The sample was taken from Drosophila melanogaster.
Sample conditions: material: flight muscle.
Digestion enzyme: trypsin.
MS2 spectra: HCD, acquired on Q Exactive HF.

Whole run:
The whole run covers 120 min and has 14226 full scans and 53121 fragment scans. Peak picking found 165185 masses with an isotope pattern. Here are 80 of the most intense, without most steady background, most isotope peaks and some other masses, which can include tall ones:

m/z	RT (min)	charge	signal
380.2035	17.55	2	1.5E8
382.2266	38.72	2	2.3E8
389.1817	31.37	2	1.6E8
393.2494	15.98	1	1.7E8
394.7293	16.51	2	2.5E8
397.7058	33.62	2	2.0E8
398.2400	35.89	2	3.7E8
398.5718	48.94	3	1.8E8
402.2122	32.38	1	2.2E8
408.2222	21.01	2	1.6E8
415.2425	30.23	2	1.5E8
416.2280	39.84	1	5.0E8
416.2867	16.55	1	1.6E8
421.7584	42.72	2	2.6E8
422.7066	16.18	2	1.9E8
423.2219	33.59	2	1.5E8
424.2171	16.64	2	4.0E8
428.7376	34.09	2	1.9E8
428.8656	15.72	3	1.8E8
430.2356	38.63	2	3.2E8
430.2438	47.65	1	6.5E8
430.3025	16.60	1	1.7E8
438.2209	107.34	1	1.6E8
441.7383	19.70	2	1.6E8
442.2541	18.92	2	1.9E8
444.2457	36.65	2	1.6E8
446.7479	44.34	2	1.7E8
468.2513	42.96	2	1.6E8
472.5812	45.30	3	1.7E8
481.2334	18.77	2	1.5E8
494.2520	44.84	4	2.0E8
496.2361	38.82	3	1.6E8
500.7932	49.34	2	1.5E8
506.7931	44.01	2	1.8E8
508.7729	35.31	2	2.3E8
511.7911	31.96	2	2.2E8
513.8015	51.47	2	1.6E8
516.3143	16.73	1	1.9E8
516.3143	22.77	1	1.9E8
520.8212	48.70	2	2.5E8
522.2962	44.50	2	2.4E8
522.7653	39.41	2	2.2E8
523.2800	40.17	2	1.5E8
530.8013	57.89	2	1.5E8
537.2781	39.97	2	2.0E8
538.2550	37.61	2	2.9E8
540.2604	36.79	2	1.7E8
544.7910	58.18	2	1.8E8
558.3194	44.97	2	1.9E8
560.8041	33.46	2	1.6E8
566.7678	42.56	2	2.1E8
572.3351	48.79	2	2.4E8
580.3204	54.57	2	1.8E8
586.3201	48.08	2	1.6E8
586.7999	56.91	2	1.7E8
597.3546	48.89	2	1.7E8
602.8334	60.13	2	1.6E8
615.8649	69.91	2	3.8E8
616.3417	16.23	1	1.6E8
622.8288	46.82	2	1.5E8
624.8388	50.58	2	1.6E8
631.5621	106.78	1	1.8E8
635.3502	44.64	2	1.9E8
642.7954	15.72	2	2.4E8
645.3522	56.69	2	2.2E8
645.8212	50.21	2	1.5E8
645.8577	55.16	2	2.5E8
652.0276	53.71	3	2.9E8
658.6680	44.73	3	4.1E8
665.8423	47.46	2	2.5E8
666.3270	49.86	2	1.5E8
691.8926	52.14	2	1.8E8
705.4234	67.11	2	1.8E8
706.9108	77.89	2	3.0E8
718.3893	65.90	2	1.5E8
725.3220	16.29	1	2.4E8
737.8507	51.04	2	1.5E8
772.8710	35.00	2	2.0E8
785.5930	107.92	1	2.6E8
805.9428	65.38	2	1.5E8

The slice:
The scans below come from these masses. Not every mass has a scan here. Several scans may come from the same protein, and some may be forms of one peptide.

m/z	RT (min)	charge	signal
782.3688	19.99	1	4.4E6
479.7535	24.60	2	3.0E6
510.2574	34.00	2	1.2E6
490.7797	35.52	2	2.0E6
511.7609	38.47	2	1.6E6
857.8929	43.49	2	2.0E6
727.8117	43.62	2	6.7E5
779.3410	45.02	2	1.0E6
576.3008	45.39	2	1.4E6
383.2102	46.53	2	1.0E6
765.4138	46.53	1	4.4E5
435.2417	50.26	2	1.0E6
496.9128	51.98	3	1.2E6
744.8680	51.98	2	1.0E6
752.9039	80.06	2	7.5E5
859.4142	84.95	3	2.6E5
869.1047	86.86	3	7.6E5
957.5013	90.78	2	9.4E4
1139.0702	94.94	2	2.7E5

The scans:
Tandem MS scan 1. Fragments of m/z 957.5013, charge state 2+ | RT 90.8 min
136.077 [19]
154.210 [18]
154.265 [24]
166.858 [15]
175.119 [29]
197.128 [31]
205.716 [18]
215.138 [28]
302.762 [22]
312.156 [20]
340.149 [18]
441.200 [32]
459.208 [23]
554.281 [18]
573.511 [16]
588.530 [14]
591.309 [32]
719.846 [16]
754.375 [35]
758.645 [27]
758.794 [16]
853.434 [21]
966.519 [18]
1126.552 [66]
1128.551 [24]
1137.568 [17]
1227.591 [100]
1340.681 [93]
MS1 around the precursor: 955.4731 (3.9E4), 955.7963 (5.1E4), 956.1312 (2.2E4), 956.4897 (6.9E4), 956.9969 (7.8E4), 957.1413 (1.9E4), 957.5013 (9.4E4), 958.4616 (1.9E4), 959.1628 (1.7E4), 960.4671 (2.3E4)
Peak assignments:
mz,ion
175.119,y1
591.309,y5
754.375,y6
853.434,y7
966.519,y8
1126.552,y9
1227.591,y10
1340.681,y11
459.208,b4
340.149,b3-H2O
441.200,b4-H2O
554.281,b5-H2O
215.138,a2
136.077,imm Y
Potential peptides:
  EIDTLLTC[Carbamidomethyl]LVYSITDR isolated at M+2 [0.90]
Protein: SD10334p (unc-45, Q960B1)

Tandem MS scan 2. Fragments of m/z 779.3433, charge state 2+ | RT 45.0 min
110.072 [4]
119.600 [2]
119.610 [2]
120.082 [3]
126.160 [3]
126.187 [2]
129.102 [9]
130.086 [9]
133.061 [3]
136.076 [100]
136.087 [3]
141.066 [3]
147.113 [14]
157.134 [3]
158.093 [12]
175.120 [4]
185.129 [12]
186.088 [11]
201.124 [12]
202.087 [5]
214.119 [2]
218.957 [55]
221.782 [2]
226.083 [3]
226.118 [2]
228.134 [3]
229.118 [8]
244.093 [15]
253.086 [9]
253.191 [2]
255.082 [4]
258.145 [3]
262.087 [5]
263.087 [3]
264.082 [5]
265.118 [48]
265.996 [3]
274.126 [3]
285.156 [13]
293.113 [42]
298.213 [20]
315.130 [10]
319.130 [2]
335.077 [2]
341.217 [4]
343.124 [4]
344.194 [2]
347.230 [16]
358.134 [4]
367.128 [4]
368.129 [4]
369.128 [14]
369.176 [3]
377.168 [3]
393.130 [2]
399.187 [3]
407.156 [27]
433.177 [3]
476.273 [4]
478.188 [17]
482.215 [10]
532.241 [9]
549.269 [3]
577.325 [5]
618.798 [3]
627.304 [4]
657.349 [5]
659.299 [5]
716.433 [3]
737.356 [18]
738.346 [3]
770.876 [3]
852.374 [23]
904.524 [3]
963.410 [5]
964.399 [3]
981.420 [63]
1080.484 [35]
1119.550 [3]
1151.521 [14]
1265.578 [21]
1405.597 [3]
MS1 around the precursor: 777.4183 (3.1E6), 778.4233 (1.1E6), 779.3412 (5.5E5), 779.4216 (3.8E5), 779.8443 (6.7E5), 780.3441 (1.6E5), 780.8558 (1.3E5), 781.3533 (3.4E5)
Peak assignments:
mz,ion
147.113,y1
347.230,y3
476.273,y4
577.325,y5
737.356,y6
369.176,y6 2+
852.374,y7
981.420,y8
1080.484,y9
1151.521,y10
1265.578,y11
293.113,b2
407.156,b3
478.188,b4
129.102,y1-H2O
130.086,y1-NH3
963.410,y8-H2O
964.399,y8-NH3
482.215,y8-H2O 2+
532.241,y9-NH3 2+
265.118,a2
158.093,int NA-CO
186.088,int NA
201.124,int SL
226.083,int EN-H2O
229.118,int VE
244.093,int EN
262.087,int C[Carbamidomethyl]T
285.156,int NAV
315.130,int ENA
136.076,imm Y
Potential peptides:
  YENAVEDC[Carbamidomethyl]TESLK [0.99]
Protein: SD10334p (unc-45, Q960B1)

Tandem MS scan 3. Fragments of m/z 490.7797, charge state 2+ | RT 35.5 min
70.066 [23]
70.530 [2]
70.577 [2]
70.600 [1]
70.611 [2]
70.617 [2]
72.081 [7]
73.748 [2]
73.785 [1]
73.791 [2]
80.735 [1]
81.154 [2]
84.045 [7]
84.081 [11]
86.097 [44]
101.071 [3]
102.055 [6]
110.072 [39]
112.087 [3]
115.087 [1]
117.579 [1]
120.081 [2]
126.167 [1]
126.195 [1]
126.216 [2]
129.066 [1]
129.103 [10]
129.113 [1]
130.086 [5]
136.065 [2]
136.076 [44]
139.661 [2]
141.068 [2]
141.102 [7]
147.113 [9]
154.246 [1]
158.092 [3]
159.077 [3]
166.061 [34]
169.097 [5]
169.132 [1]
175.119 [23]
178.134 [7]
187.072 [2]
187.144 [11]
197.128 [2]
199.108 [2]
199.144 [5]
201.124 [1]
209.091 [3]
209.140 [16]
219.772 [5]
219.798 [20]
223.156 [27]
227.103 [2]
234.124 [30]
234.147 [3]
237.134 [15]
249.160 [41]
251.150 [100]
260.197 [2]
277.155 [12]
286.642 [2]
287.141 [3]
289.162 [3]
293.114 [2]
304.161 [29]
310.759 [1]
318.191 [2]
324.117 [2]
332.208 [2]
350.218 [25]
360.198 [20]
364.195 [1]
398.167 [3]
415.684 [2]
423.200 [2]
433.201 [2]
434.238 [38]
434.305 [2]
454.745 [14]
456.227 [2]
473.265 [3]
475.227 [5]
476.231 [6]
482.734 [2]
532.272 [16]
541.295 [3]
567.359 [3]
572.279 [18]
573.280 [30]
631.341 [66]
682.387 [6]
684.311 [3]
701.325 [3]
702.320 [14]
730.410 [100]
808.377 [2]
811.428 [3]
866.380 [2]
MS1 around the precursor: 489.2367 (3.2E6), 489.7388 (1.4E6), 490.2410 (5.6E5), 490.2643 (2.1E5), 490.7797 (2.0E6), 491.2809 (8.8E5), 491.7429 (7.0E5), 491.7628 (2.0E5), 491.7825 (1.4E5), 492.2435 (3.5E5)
Peak assignments:
mz,ion
175.119,y1
304.161,y2
433.201,y3
532.272,y4
631.341,y5
730.410,y6
434.238,y7 2+
251.150,b2
350.218,b3
158.092,y1-NH3
332.208,b3-H2O
223.156,a2
199.144,int VV
209.140,int HV-CO
237.134,int HV
72.081,imm V
84.045,imm E-H2O
86.097,imm L/I
102.055,imm E
110.072,imm H
112.087,imm R-NH3
129.113,imm R
Potential peptides:
  LHVVVEER [0.99]
Protein: SD10334p (unc-45, Q960B1)
Likely also present: LYEPDAGGR, 2+, precursor 489.24. Ions: b2 277.155, y3 289.162, y4 360.198, y5 475.227, y6 572.279, y7 701.325

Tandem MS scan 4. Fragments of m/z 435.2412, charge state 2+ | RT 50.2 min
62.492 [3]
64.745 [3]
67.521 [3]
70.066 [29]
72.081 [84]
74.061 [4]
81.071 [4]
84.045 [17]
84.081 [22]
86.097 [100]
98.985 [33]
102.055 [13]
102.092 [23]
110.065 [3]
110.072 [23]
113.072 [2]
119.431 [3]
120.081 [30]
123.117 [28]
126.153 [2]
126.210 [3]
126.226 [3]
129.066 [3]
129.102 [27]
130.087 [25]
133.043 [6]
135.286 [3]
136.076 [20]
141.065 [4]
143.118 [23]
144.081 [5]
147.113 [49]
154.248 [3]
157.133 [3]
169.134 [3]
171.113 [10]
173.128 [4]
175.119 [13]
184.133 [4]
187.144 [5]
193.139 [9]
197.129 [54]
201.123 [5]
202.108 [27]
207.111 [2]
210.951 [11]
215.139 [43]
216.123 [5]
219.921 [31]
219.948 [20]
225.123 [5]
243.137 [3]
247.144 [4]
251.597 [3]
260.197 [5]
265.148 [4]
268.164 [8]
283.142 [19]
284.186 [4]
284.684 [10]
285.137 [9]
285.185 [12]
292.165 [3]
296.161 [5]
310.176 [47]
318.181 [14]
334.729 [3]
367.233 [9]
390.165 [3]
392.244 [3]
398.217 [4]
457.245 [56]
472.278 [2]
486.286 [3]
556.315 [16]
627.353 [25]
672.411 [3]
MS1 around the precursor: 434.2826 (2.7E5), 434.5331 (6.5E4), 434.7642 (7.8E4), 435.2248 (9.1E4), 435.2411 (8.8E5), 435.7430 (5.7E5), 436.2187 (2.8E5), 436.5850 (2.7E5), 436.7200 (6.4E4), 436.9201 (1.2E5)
Peak assignments:
mz,ion
147.113,y1
310.176,y2
457.245,y3
556.315,y4
627.353,y5
243.137,b2
129.102,y1-H2O
130.087,y1-NH3
292.165,y2-H2O
225.123,b2-H2O
296.161,b3-H2O
102.055,a1
215.139,a2
143.118,int AV-CO
171.113,int AV
247.144,int VF
318.181,int AVF
72.081,imm V
84.045,imm E-H2O
84.081,imm K-NH3
86.097,imm L/I
120.081,imm F
136.076,imm Y
Potential peptides:
  ELAVFYK [0.99]
Protein: SD10334p (unc-45, Q960B1)

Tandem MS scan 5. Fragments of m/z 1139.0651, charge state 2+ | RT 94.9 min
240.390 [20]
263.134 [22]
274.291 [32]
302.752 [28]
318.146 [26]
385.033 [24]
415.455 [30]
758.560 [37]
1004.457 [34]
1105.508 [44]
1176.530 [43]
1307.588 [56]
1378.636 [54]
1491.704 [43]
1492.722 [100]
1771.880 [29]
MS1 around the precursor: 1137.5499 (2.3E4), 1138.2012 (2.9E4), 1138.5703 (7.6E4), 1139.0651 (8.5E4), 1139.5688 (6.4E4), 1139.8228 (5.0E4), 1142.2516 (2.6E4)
Peak assignments:
mz,ion
1004.457,y8
1105.508,y9
1176.530,y10
1307.588,y11
1378.636,y12
1491.704,y13
Potential peptides:
  EGILQMILAMATTDDELQQR isolated at M+1 [0.75]
  EGILQ[Deamidated]MILAMATTDDELQQR [0.10]
Deamidation and a 13C precursor both add about 1 Da.
Protein: SD10334p (unc-45, Q960B1)

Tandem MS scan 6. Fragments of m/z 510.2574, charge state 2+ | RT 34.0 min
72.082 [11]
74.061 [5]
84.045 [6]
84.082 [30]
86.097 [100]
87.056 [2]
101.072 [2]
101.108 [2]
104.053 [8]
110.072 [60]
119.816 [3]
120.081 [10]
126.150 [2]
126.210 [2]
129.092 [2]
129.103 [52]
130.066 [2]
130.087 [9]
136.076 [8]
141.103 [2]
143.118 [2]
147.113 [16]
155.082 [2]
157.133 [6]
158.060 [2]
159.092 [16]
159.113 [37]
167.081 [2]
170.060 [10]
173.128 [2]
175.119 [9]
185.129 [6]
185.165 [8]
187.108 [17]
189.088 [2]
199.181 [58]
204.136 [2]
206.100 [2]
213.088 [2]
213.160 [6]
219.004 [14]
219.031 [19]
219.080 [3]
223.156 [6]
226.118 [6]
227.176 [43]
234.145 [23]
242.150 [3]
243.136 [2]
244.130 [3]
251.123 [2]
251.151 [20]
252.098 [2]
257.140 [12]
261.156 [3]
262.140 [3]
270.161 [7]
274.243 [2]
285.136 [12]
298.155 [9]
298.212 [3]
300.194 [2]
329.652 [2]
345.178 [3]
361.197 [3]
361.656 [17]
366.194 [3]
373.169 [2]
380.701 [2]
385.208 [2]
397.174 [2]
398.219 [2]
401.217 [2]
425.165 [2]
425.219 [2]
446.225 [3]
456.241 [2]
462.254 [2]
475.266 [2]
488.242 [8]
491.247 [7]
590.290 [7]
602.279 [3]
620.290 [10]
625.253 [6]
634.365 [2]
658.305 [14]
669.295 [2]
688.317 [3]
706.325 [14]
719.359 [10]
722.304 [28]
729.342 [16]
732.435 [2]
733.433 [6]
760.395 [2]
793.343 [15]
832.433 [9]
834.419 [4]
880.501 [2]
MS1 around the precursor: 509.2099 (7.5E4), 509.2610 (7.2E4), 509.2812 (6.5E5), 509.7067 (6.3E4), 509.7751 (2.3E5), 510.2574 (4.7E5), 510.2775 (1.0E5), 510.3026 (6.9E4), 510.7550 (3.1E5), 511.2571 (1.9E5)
Peak assignments:
mz,ion
147.113,y1
234.145,y2
625.253,y5
722.304,y6
361.656,y6 2+
793.343,y7
397.174,y7 2+
227.176,b2
298.212,b3
129.103,y1-H2O
130.087,y1-NH3
345.178,y3-H2O
446.225,y4-CH4SO
658.305,y6-CH4SO
729.342,y7-CH4SO
199.181,a2
84.045,imm E-H2O
84.082,imm K-NH3
86.097,imm L/I
101.108,imm K
104.053,imm M
Potential peptides:
  LLAPDM[Oxidation]ESK [0.98]
Protein: SD10334p (unc-45, Q960B1)

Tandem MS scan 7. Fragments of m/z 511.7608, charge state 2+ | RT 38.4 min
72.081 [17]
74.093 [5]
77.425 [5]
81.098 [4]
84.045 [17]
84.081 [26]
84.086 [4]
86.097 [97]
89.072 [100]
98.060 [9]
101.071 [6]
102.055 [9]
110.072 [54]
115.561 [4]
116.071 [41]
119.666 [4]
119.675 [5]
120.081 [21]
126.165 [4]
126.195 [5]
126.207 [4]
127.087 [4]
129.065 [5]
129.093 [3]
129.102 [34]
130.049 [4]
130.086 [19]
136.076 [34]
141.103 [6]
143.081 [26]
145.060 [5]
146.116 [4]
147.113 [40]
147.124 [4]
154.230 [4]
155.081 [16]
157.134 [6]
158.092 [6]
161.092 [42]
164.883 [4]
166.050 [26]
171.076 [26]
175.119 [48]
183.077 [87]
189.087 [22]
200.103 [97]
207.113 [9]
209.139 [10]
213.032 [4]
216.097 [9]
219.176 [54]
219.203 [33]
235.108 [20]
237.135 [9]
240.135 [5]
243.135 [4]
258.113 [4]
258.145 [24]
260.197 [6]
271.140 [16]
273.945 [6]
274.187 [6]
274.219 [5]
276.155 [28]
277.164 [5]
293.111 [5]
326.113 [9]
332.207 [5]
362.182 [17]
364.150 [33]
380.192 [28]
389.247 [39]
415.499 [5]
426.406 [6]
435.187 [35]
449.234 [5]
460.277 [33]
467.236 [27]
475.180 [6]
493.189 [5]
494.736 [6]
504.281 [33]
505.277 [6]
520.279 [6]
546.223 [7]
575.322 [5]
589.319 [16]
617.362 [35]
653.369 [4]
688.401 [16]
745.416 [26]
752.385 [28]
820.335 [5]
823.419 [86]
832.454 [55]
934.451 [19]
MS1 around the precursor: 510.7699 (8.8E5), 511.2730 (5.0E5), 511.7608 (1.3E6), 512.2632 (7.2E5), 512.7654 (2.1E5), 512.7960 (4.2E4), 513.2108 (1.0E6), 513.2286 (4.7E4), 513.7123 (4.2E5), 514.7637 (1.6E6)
Peak assignments:
mz,ion
147.113,y1
276.155,y2
460.277,y4
589.319,y5
752.385,y6
823.419,y7
200.103,b2
271.140,b3
129.102,y1-H2O
130.086,y1-NH3
258.145,y2-H2O
934.451,y8-NH3
467.236,y8-H2O 2+
183.077,b2-NH3
546.223,b5-NH3
364.150,int AYE
435.187,int AYEA
84.045,imm E-H2O
84.081,imm K-NH3
86.097,imm L/I
101.071,imm Q
102.055,imm E
136.076,imm Y
Potential peptides:
  AQAYEALEK [0.99]
Protein: SD10334p (unc-45, Q960B1)
Likely also present: STSGAIDTLR, 2+, precursor 510.77. Ions: y1 175.119, b2 189.087, y4 504.281, y5 617.362, y6 688.401, y7 745.416, y8 832.454

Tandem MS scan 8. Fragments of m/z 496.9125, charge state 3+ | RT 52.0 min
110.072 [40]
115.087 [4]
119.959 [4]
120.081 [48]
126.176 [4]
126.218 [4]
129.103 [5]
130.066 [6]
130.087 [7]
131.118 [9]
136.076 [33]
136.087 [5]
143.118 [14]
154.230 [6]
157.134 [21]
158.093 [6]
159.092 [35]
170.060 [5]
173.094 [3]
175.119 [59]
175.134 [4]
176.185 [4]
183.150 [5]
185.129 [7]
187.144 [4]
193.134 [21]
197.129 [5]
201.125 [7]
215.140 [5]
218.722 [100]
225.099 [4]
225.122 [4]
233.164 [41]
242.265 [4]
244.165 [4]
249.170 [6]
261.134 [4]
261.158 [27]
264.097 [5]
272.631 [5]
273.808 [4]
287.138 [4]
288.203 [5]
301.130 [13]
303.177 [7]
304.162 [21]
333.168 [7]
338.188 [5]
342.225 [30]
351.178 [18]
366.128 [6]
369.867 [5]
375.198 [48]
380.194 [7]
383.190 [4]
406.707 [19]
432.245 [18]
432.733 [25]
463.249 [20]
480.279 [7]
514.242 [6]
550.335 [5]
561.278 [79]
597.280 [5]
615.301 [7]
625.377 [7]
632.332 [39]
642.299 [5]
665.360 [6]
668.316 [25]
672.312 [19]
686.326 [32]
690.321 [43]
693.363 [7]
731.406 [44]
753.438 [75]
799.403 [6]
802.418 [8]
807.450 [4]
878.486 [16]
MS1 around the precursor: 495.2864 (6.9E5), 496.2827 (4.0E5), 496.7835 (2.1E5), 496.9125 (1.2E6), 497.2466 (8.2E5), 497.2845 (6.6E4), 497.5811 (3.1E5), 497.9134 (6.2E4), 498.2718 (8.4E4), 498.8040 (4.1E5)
Peak assignments:
mz,ion
175.119,y1
304.162,y2
375.198,y3
561.278,y4
690.321,y5
351.178,b3
514.242,b4
686.326,b6
799.403,b7
158.093,y1-NH3
287.138,y2-NH3
272.631,y4-NH3 2+
672.312,y5-H2O
333.168,b3-H2O
597.280,b5-H2O
668.316,b6-H2O
110.072,imm H
136.076,imm Y
159.092,imm W
Potential peptides:
  NVHYTALEWAER [0.99]
Protein: SD10334p (unc-45, Q960B1)

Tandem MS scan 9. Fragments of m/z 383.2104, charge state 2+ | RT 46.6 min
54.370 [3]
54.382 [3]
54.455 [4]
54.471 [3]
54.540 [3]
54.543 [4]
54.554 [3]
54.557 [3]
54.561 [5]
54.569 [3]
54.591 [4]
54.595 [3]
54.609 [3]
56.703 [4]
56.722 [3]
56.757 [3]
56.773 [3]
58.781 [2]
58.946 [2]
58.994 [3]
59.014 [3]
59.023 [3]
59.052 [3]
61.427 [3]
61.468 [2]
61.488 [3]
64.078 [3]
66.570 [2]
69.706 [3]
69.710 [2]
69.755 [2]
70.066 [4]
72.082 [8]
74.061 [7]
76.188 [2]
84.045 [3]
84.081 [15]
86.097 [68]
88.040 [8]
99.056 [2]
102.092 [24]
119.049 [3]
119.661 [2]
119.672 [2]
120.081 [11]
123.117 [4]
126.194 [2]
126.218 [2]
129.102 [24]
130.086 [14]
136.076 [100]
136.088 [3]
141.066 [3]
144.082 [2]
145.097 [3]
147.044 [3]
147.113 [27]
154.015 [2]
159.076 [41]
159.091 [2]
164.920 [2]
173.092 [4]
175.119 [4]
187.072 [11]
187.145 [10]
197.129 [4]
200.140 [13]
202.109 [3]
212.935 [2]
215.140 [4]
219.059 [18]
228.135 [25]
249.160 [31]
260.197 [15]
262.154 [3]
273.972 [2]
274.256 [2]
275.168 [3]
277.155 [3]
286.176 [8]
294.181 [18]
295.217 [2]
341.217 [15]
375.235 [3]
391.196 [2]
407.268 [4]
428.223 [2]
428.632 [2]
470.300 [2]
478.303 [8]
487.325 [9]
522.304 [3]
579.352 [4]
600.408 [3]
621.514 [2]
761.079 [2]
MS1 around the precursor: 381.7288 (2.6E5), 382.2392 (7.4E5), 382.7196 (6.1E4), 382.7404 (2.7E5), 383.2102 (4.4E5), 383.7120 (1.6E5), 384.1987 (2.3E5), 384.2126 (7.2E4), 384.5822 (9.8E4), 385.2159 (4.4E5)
Peak assignments:
mz,ion
147.113,y1
294.181,y2
407.268,y3
478.303,y4
579.352,y5
187.072,b2
129.102,y1-H2O
130.086,y1-NH3
277.155,y2-NH3
88.040,a1
159.076,a2
286.176,int TAL
74.061,imm T
84.081,imm K-NH3
86.097,imm L/I
120.081,imm F
Potential peptides:
  DATALFK [0.98]
Protein: SD10334p (unc-45, Q960B1)

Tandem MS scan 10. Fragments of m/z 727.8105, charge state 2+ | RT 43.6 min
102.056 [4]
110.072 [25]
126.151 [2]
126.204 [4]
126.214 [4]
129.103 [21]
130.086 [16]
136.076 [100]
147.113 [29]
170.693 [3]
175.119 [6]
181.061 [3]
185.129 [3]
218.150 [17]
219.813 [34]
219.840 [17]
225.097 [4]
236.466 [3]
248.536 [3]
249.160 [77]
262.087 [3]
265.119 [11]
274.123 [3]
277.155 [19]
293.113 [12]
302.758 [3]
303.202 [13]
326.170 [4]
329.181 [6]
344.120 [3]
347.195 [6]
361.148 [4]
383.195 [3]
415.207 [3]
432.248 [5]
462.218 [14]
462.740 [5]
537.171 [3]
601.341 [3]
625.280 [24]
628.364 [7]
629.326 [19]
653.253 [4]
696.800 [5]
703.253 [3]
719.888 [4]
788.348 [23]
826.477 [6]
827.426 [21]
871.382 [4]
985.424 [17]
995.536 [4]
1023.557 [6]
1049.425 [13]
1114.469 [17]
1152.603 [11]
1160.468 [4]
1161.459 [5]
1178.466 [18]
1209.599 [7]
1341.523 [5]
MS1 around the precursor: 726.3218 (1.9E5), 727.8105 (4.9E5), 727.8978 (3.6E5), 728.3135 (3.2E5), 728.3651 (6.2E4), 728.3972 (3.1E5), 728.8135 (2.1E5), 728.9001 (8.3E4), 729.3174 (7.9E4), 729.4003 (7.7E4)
Peak assignments:
mz,ion
147.113,y1
218.150,y2
347.195,y3
462.218,y4
625.280,y5
788.348,y6
1049.425,y8
1178.466,y9
1341.523,y10
277.155,b2
129.103,y1-H2O
130.086,y1-NH3
329.181,y3-H2O
871.382,y7-CH4SO
985.424,y8-CH4SO
1114.469,y9-CH4SO
249.160,a2
262.087,int NM[Oxidation]
265.119,int YE-CO
293.113,int YE
102.056,imm E
136.076,imm Y
Potential peptides:
  IYENM[Oxidation]YYDEAK [0.99]
Protein: SD10334p (unc-45, Q960B1)
Likely also present: REETIPTPVEGVK, 2+, precursor 727.90. Ions: y3 303.202, y4 432.248, y6 628.364, b5 629.326, b7 827.426

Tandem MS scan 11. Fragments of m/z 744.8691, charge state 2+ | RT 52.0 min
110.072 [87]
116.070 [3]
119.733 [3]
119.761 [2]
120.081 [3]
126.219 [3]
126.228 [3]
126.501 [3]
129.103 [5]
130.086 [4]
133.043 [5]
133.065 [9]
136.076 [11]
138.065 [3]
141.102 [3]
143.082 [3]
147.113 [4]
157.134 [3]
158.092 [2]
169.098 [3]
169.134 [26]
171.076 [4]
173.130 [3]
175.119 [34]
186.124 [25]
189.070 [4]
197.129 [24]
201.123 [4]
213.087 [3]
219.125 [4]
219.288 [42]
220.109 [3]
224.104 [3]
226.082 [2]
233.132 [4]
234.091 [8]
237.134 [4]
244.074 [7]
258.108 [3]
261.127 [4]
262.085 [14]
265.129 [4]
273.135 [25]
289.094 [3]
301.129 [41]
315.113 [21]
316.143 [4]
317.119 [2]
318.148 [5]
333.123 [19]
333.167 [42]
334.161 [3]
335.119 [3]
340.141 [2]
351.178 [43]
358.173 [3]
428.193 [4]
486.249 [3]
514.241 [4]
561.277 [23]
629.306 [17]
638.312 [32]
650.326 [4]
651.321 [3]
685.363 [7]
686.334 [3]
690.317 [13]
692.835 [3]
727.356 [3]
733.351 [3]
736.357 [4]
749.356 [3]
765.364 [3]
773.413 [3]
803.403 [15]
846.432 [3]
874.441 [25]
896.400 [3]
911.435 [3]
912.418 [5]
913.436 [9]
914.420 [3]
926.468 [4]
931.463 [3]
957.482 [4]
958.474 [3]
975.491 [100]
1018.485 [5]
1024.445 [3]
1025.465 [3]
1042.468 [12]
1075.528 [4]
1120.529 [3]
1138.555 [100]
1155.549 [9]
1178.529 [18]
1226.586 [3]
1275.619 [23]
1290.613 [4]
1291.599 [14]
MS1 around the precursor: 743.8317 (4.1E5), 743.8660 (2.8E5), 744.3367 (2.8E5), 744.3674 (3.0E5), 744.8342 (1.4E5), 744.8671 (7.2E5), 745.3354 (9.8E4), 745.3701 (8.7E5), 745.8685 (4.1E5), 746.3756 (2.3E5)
The same neutral mass as scan 8, in a different charge state and at about the same time. Recurring here: that scan's b3, b4, b6, y1, y4 and y5.
Peak assignments:
mz,ion
175.119,y1
561.277,y4
690.317,y5
803.403,y6
874.441,y7
975.491,y8
1138.555,y9
1275.619,y10
638.312,y10 2+
351.178,b3
514.241,b4
686.334,b6
158.092,y1-NH3
358.173,y3-NH3
957.482,y8-H2O
958.474,y8-NH3
1120.529,y9-H2O
629.306,y10-H2O 2+
333.167,b3-H2O
911.435,b8-NH3
186.124,a2
486.249,a4
736.357,precursor-NH3 2+
237.134,int VH
273.135,int HY-CO
301.129,int HY
110.072,imm H
136.076,imm Y
Potential peptides:
  NVHYTALEWAER [0.99]
Protein: SD10334p (unc-45, Q960B1)

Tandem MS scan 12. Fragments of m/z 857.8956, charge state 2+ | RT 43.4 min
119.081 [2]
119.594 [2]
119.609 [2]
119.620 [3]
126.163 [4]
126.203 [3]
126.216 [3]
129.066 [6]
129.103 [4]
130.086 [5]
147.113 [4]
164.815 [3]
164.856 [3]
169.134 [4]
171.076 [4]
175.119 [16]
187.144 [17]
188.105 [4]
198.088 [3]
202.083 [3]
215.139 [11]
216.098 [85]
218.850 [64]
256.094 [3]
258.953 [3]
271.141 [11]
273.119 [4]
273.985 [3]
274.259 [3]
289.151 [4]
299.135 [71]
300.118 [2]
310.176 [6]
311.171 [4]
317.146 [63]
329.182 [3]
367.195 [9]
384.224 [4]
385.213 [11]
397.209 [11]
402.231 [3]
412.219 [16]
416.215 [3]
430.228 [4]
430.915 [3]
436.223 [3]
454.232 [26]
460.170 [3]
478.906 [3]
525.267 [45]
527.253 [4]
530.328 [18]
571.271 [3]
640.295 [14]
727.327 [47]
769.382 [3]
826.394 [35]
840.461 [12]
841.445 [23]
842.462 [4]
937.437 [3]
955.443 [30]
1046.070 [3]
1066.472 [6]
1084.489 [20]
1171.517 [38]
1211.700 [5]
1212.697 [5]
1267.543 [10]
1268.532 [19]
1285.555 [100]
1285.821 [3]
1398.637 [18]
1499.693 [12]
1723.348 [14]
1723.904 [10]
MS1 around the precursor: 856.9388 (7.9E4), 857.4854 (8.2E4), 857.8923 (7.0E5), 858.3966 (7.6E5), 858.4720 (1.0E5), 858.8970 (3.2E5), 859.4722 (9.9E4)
Peak assignments:
mz,ion
147.113,y1
310.176,y2
397.209,y3
454.232,y4
525.267,y5
640.295,y6
727.327,y7
826.394,y8
955.443,y9
1084.489,y10
1171.517,y11
1285.555,y12
1398.637,y13
1499.693,y14
216.098,b2
317.146,b3
430.228,b4
129.103,y1-H2O
130.086,y1-NH3
436.223,y4-H2O
937.437,y9-H2O
1066.472,y10-H2O
1267.543,y12-H2O
1268.532,y12-NH3
198.088,b2-H2O
299.135,b3-H2O
300.118,b3-NH3
412.219,b4-H2O
527.253,b5-NH3
188.105,a2
289.151,a3
129.066,int AG
187.144,int TI-CO
202.083,int NS
215.139,int TI
311.171,int NTI-H2O
329.182,int NTI
416.215,int TINS
460.170,int NSEE
Potential peptides:
  TNTINSEEVSDAGSYK [0.99]
Protein: SD10334p (unc-45, Q960B1)

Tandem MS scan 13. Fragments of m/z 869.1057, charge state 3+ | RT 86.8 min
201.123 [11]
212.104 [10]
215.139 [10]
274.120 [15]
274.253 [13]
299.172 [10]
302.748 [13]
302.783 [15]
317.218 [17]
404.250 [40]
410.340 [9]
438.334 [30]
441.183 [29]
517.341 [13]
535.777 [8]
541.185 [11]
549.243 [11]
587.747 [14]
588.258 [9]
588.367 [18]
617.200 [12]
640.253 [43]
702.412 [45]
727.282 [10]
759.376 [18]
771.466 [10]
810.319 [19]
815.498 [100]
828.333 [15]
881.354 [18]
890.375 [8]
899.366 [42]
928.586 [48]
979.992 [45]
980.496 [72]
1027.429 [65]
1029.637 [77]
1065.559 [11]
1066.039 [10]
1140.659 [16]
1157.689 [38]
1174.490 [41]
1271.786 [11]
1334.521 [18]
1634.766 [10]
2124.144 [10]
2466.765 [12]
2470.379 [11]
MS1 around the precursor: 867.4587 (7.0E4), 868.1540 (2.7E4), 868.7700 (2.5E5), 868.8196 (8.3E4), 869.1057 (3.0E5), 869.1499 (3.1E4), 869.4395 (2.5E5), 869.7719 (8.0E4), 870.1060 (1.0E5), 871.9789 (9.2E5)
Peak assignments:
mz,ion
317.218,y3
404.250,y4
517.341,y5
588.367,y6
702.412,y7
815.498,y8
928.586,y9
1029.637,y10
1157.689,y11
541.185,b4
640.253,b5
727.282,b6
828.333,b7
899.366,b8
1027.429,b9
1174.490,b10
587.747,b10 2+
1334.521,b11
1140.659,y11-NH3
810.319,b7-H2O
881.354,b8-H2O
441.183,b8-H2O 2+
201.123,int LS
215.139,int TI
274.120,int C[Carbamidomethyl]L
299.172,int LNA
Potential peptides:
  HENC[Carbamidomethyl]VSTAQFC[Carbamidomethyl]LQTILNALSGLK isolated at M+1 [0.99]
Protein: SD10334p (unc-45, Q960B1)

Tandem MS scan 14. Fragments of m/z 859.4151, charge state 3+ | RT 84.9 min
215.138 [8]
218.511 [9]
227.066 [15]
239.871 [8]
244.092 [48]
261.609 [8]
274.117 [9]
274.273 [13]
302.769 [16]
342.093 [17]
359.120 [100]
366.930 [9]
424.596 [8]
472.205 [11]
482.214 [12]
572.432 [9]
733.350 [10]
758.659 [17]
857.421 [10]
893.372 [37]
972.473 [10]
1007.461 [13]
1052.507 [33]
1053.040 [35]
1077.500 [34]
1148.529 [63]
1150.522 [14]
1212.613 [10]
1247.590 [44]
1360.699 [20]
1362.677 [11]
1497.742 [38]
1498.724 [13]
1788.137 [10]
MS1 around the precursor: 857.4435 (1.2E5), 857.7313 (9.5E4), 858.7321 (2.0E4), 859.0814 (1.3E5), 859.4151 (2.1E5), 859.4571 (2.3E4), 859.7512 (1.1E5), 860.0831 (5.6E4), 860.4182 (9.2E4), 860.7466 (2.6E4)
Peak assignments:
mz,ion
733.350,y6
893.372,y7
1077.500,y9
1148.529,y10
1247.590,y11
1360.699,y12
1497.742,y13
1052.507,y18 2+
244.092,b2
359.120,b3
472.205,b4
1498.724,b13
227.066,b2-NH3
342.093,b3-NH3
482.214,int NMVH
Potential peptides:
  DQDIYVNMVHLVAALC[Carbamidomethyl]ENSVER isolated at M+1 [0.90]
Protein: SD10334p (unc-45, Q960B1)

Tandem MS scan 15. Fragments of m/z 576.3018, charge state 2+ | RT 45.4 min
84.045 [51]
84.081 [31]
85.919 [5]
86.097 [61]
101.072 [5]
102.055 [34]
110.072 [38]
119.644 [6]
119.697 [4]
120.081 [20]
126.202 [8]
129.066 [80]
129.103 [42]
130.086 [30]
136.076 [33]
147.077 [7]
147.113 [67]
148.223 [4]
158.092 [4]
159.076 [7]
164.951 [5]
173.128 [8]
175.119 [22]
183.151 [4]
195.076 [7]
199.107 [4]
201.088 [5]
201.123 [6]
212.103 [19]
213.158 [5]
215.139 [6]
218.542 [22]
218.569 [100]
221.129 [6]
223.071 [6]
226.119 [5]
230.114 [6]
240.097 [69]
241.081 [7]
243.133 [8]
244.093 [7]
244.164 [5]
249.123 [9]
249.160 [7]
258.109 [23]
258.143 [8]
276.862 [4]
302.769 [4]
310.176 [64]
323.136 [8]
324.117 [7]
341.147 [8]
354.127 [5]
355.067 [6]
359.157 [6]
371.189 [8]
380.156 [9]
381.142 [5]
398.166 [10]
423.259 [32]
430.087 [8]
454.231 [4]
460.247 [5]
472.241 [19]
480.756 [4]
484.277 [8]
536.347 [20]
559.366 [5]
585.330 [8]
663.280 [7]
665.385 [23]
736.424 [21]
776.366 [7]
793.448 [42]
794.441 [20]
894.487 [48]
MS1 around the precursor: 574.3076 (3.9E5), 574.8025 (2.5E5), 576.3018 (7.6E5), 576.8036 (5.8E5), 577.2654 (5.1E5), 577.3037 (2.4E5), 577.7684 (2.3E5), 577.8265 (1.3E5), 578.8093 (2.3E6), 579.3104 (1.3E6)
Peak assignments:
mz,ion
147.113,y1
310.176,y2
423.259,y3
536.347,y4
665.385,y5
736.424,y6
793.448,y7
894.487,y8
258.109,b2
359.157,b3
129.103,y1-H2O
130.086,y1-NH3
240.097,b2-H2O
241.081,b2-NH3
341.147,b3-H2O
398.166,b4-H2O
102.055,a1
230.114,a2
129.066,int GA
159.076,int TG
201.088,int AE
215.139,int EL-CO
243.133,int EL
84.045,imm E-H2O
84.081,imm K-NH3
86.097,imm L/I
101.072,imm Q
136.076,imm Y
Potential peptides:
  EQTGAELLYK [0.99]
Protein: SD10334p (unc-45, Q960B1)

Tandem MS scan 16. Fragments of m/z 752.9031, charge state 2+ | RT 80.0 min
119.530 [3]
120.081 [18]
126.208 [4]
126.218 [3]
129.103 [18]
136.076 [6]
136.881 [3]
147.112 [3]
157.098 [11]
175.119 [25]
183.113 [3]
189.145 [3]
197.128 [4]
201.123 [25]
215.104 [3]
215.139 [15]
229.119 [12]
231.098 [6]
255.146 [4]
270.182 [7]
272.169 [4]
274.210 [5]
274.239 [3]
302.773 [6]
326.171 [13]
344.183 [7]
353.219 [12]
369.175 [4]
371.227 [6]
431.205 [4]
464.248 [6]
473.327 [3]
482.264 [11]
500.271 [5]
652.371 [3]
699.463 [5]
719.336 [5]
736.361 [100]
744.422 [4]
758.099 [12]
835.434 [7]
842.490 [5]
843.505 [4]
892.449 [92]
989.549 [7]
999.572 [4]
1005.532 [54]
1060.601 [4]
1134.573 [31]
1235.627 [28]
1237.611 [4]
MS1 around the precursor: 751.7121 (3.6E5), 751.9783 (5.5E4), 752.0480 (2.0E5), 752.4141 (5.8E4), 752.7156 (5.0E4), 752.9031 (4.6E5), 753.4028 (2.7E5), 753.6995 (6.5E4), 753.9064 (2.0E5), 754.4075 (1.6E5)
Peak assignments:
mz,ion
175.119,y1
736.361,y5
835.434,y6
892.449,y7
1005.532,y8
1134.573,y9
1235.627,y10
157.098,b2
270.182,b3
371.227,b4
500.271,b5
719.336,y5-NH3
353.219,b4-H2O
482.264,b5-H2O
652.371,b7-H2O
129.103,a2
197.128,int VP
215.139,int LT
231.098,int TE
326.171,int LTE-H2O
344.183,int LTE
431.205,int PWF
120.081,imm F
Potential peptides:
  GVLTELGVPWFMR [0.99]
Protein: SD10334p (unc-45, Q960B1)

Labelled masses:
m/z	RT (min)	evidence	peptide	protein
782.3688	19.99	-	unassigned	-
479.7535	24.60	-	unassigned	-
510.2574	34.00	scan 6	LLAPDM[Oxidation]ESK	unc-45
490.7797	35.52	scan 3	LHVVVEER	unc-45
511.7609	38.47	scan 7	AQAYEALEK	unc-45
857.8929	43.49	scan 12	TNTINSEEVSDAGSYK	unc-45
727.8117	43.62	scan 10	IYENM[Oxidation]YYDEAK	unc-45
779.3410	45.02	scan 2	YENAVEDC[Carbamidomethyl]TESLK	unc-45
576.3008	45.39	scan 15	EQTGAELLYK	unc-45
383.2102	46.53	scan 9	DATALFK	unc-45
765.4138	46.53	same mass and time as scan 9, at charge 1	DATALFK	unc-45
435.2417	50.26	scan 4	ELAVFYK	unc-45
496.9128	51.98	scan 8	NVHYTALEWAER	unc-45
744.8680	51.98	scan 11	NVHYTALEWAER	unc-45
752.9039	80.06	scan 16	GVLTELGVPWFMR	unc-45
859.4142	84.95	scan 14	DQDIYVNMVHLVAALC[Carbamidomethyl]ENSVER isolated at M+1	unc-45
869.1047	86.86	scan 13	HENC[Carbamidomethyl]VSTAQFC[Carbamidomethyl]LQTILNALSGLK isolated at M+1	unc-45
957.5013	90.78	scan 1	EIDTLLTC[Carbamidomethyl]LVYSITDR isolated at M+2	unc-45
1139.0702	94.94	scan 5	EGILQMILAMATTDDELQQR isolated at M+1 (uncertain)	unc-45

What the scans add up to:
- Scans 1, 2, 3, 4, 5, 6, 7, 8, 9, 10, 11, 12, 13, 14, 15 and 16: 15 peptides of SD10334p (unc-45, Q960B1). These scans cover residues 2-17, 48-54, 66-78, 91-99, 106-112, 127-134, 175-184, 200-221, 224-236, 242-264, 282-297, 314-325, 368-378, 393-401 and 426-445 of its 947 residues.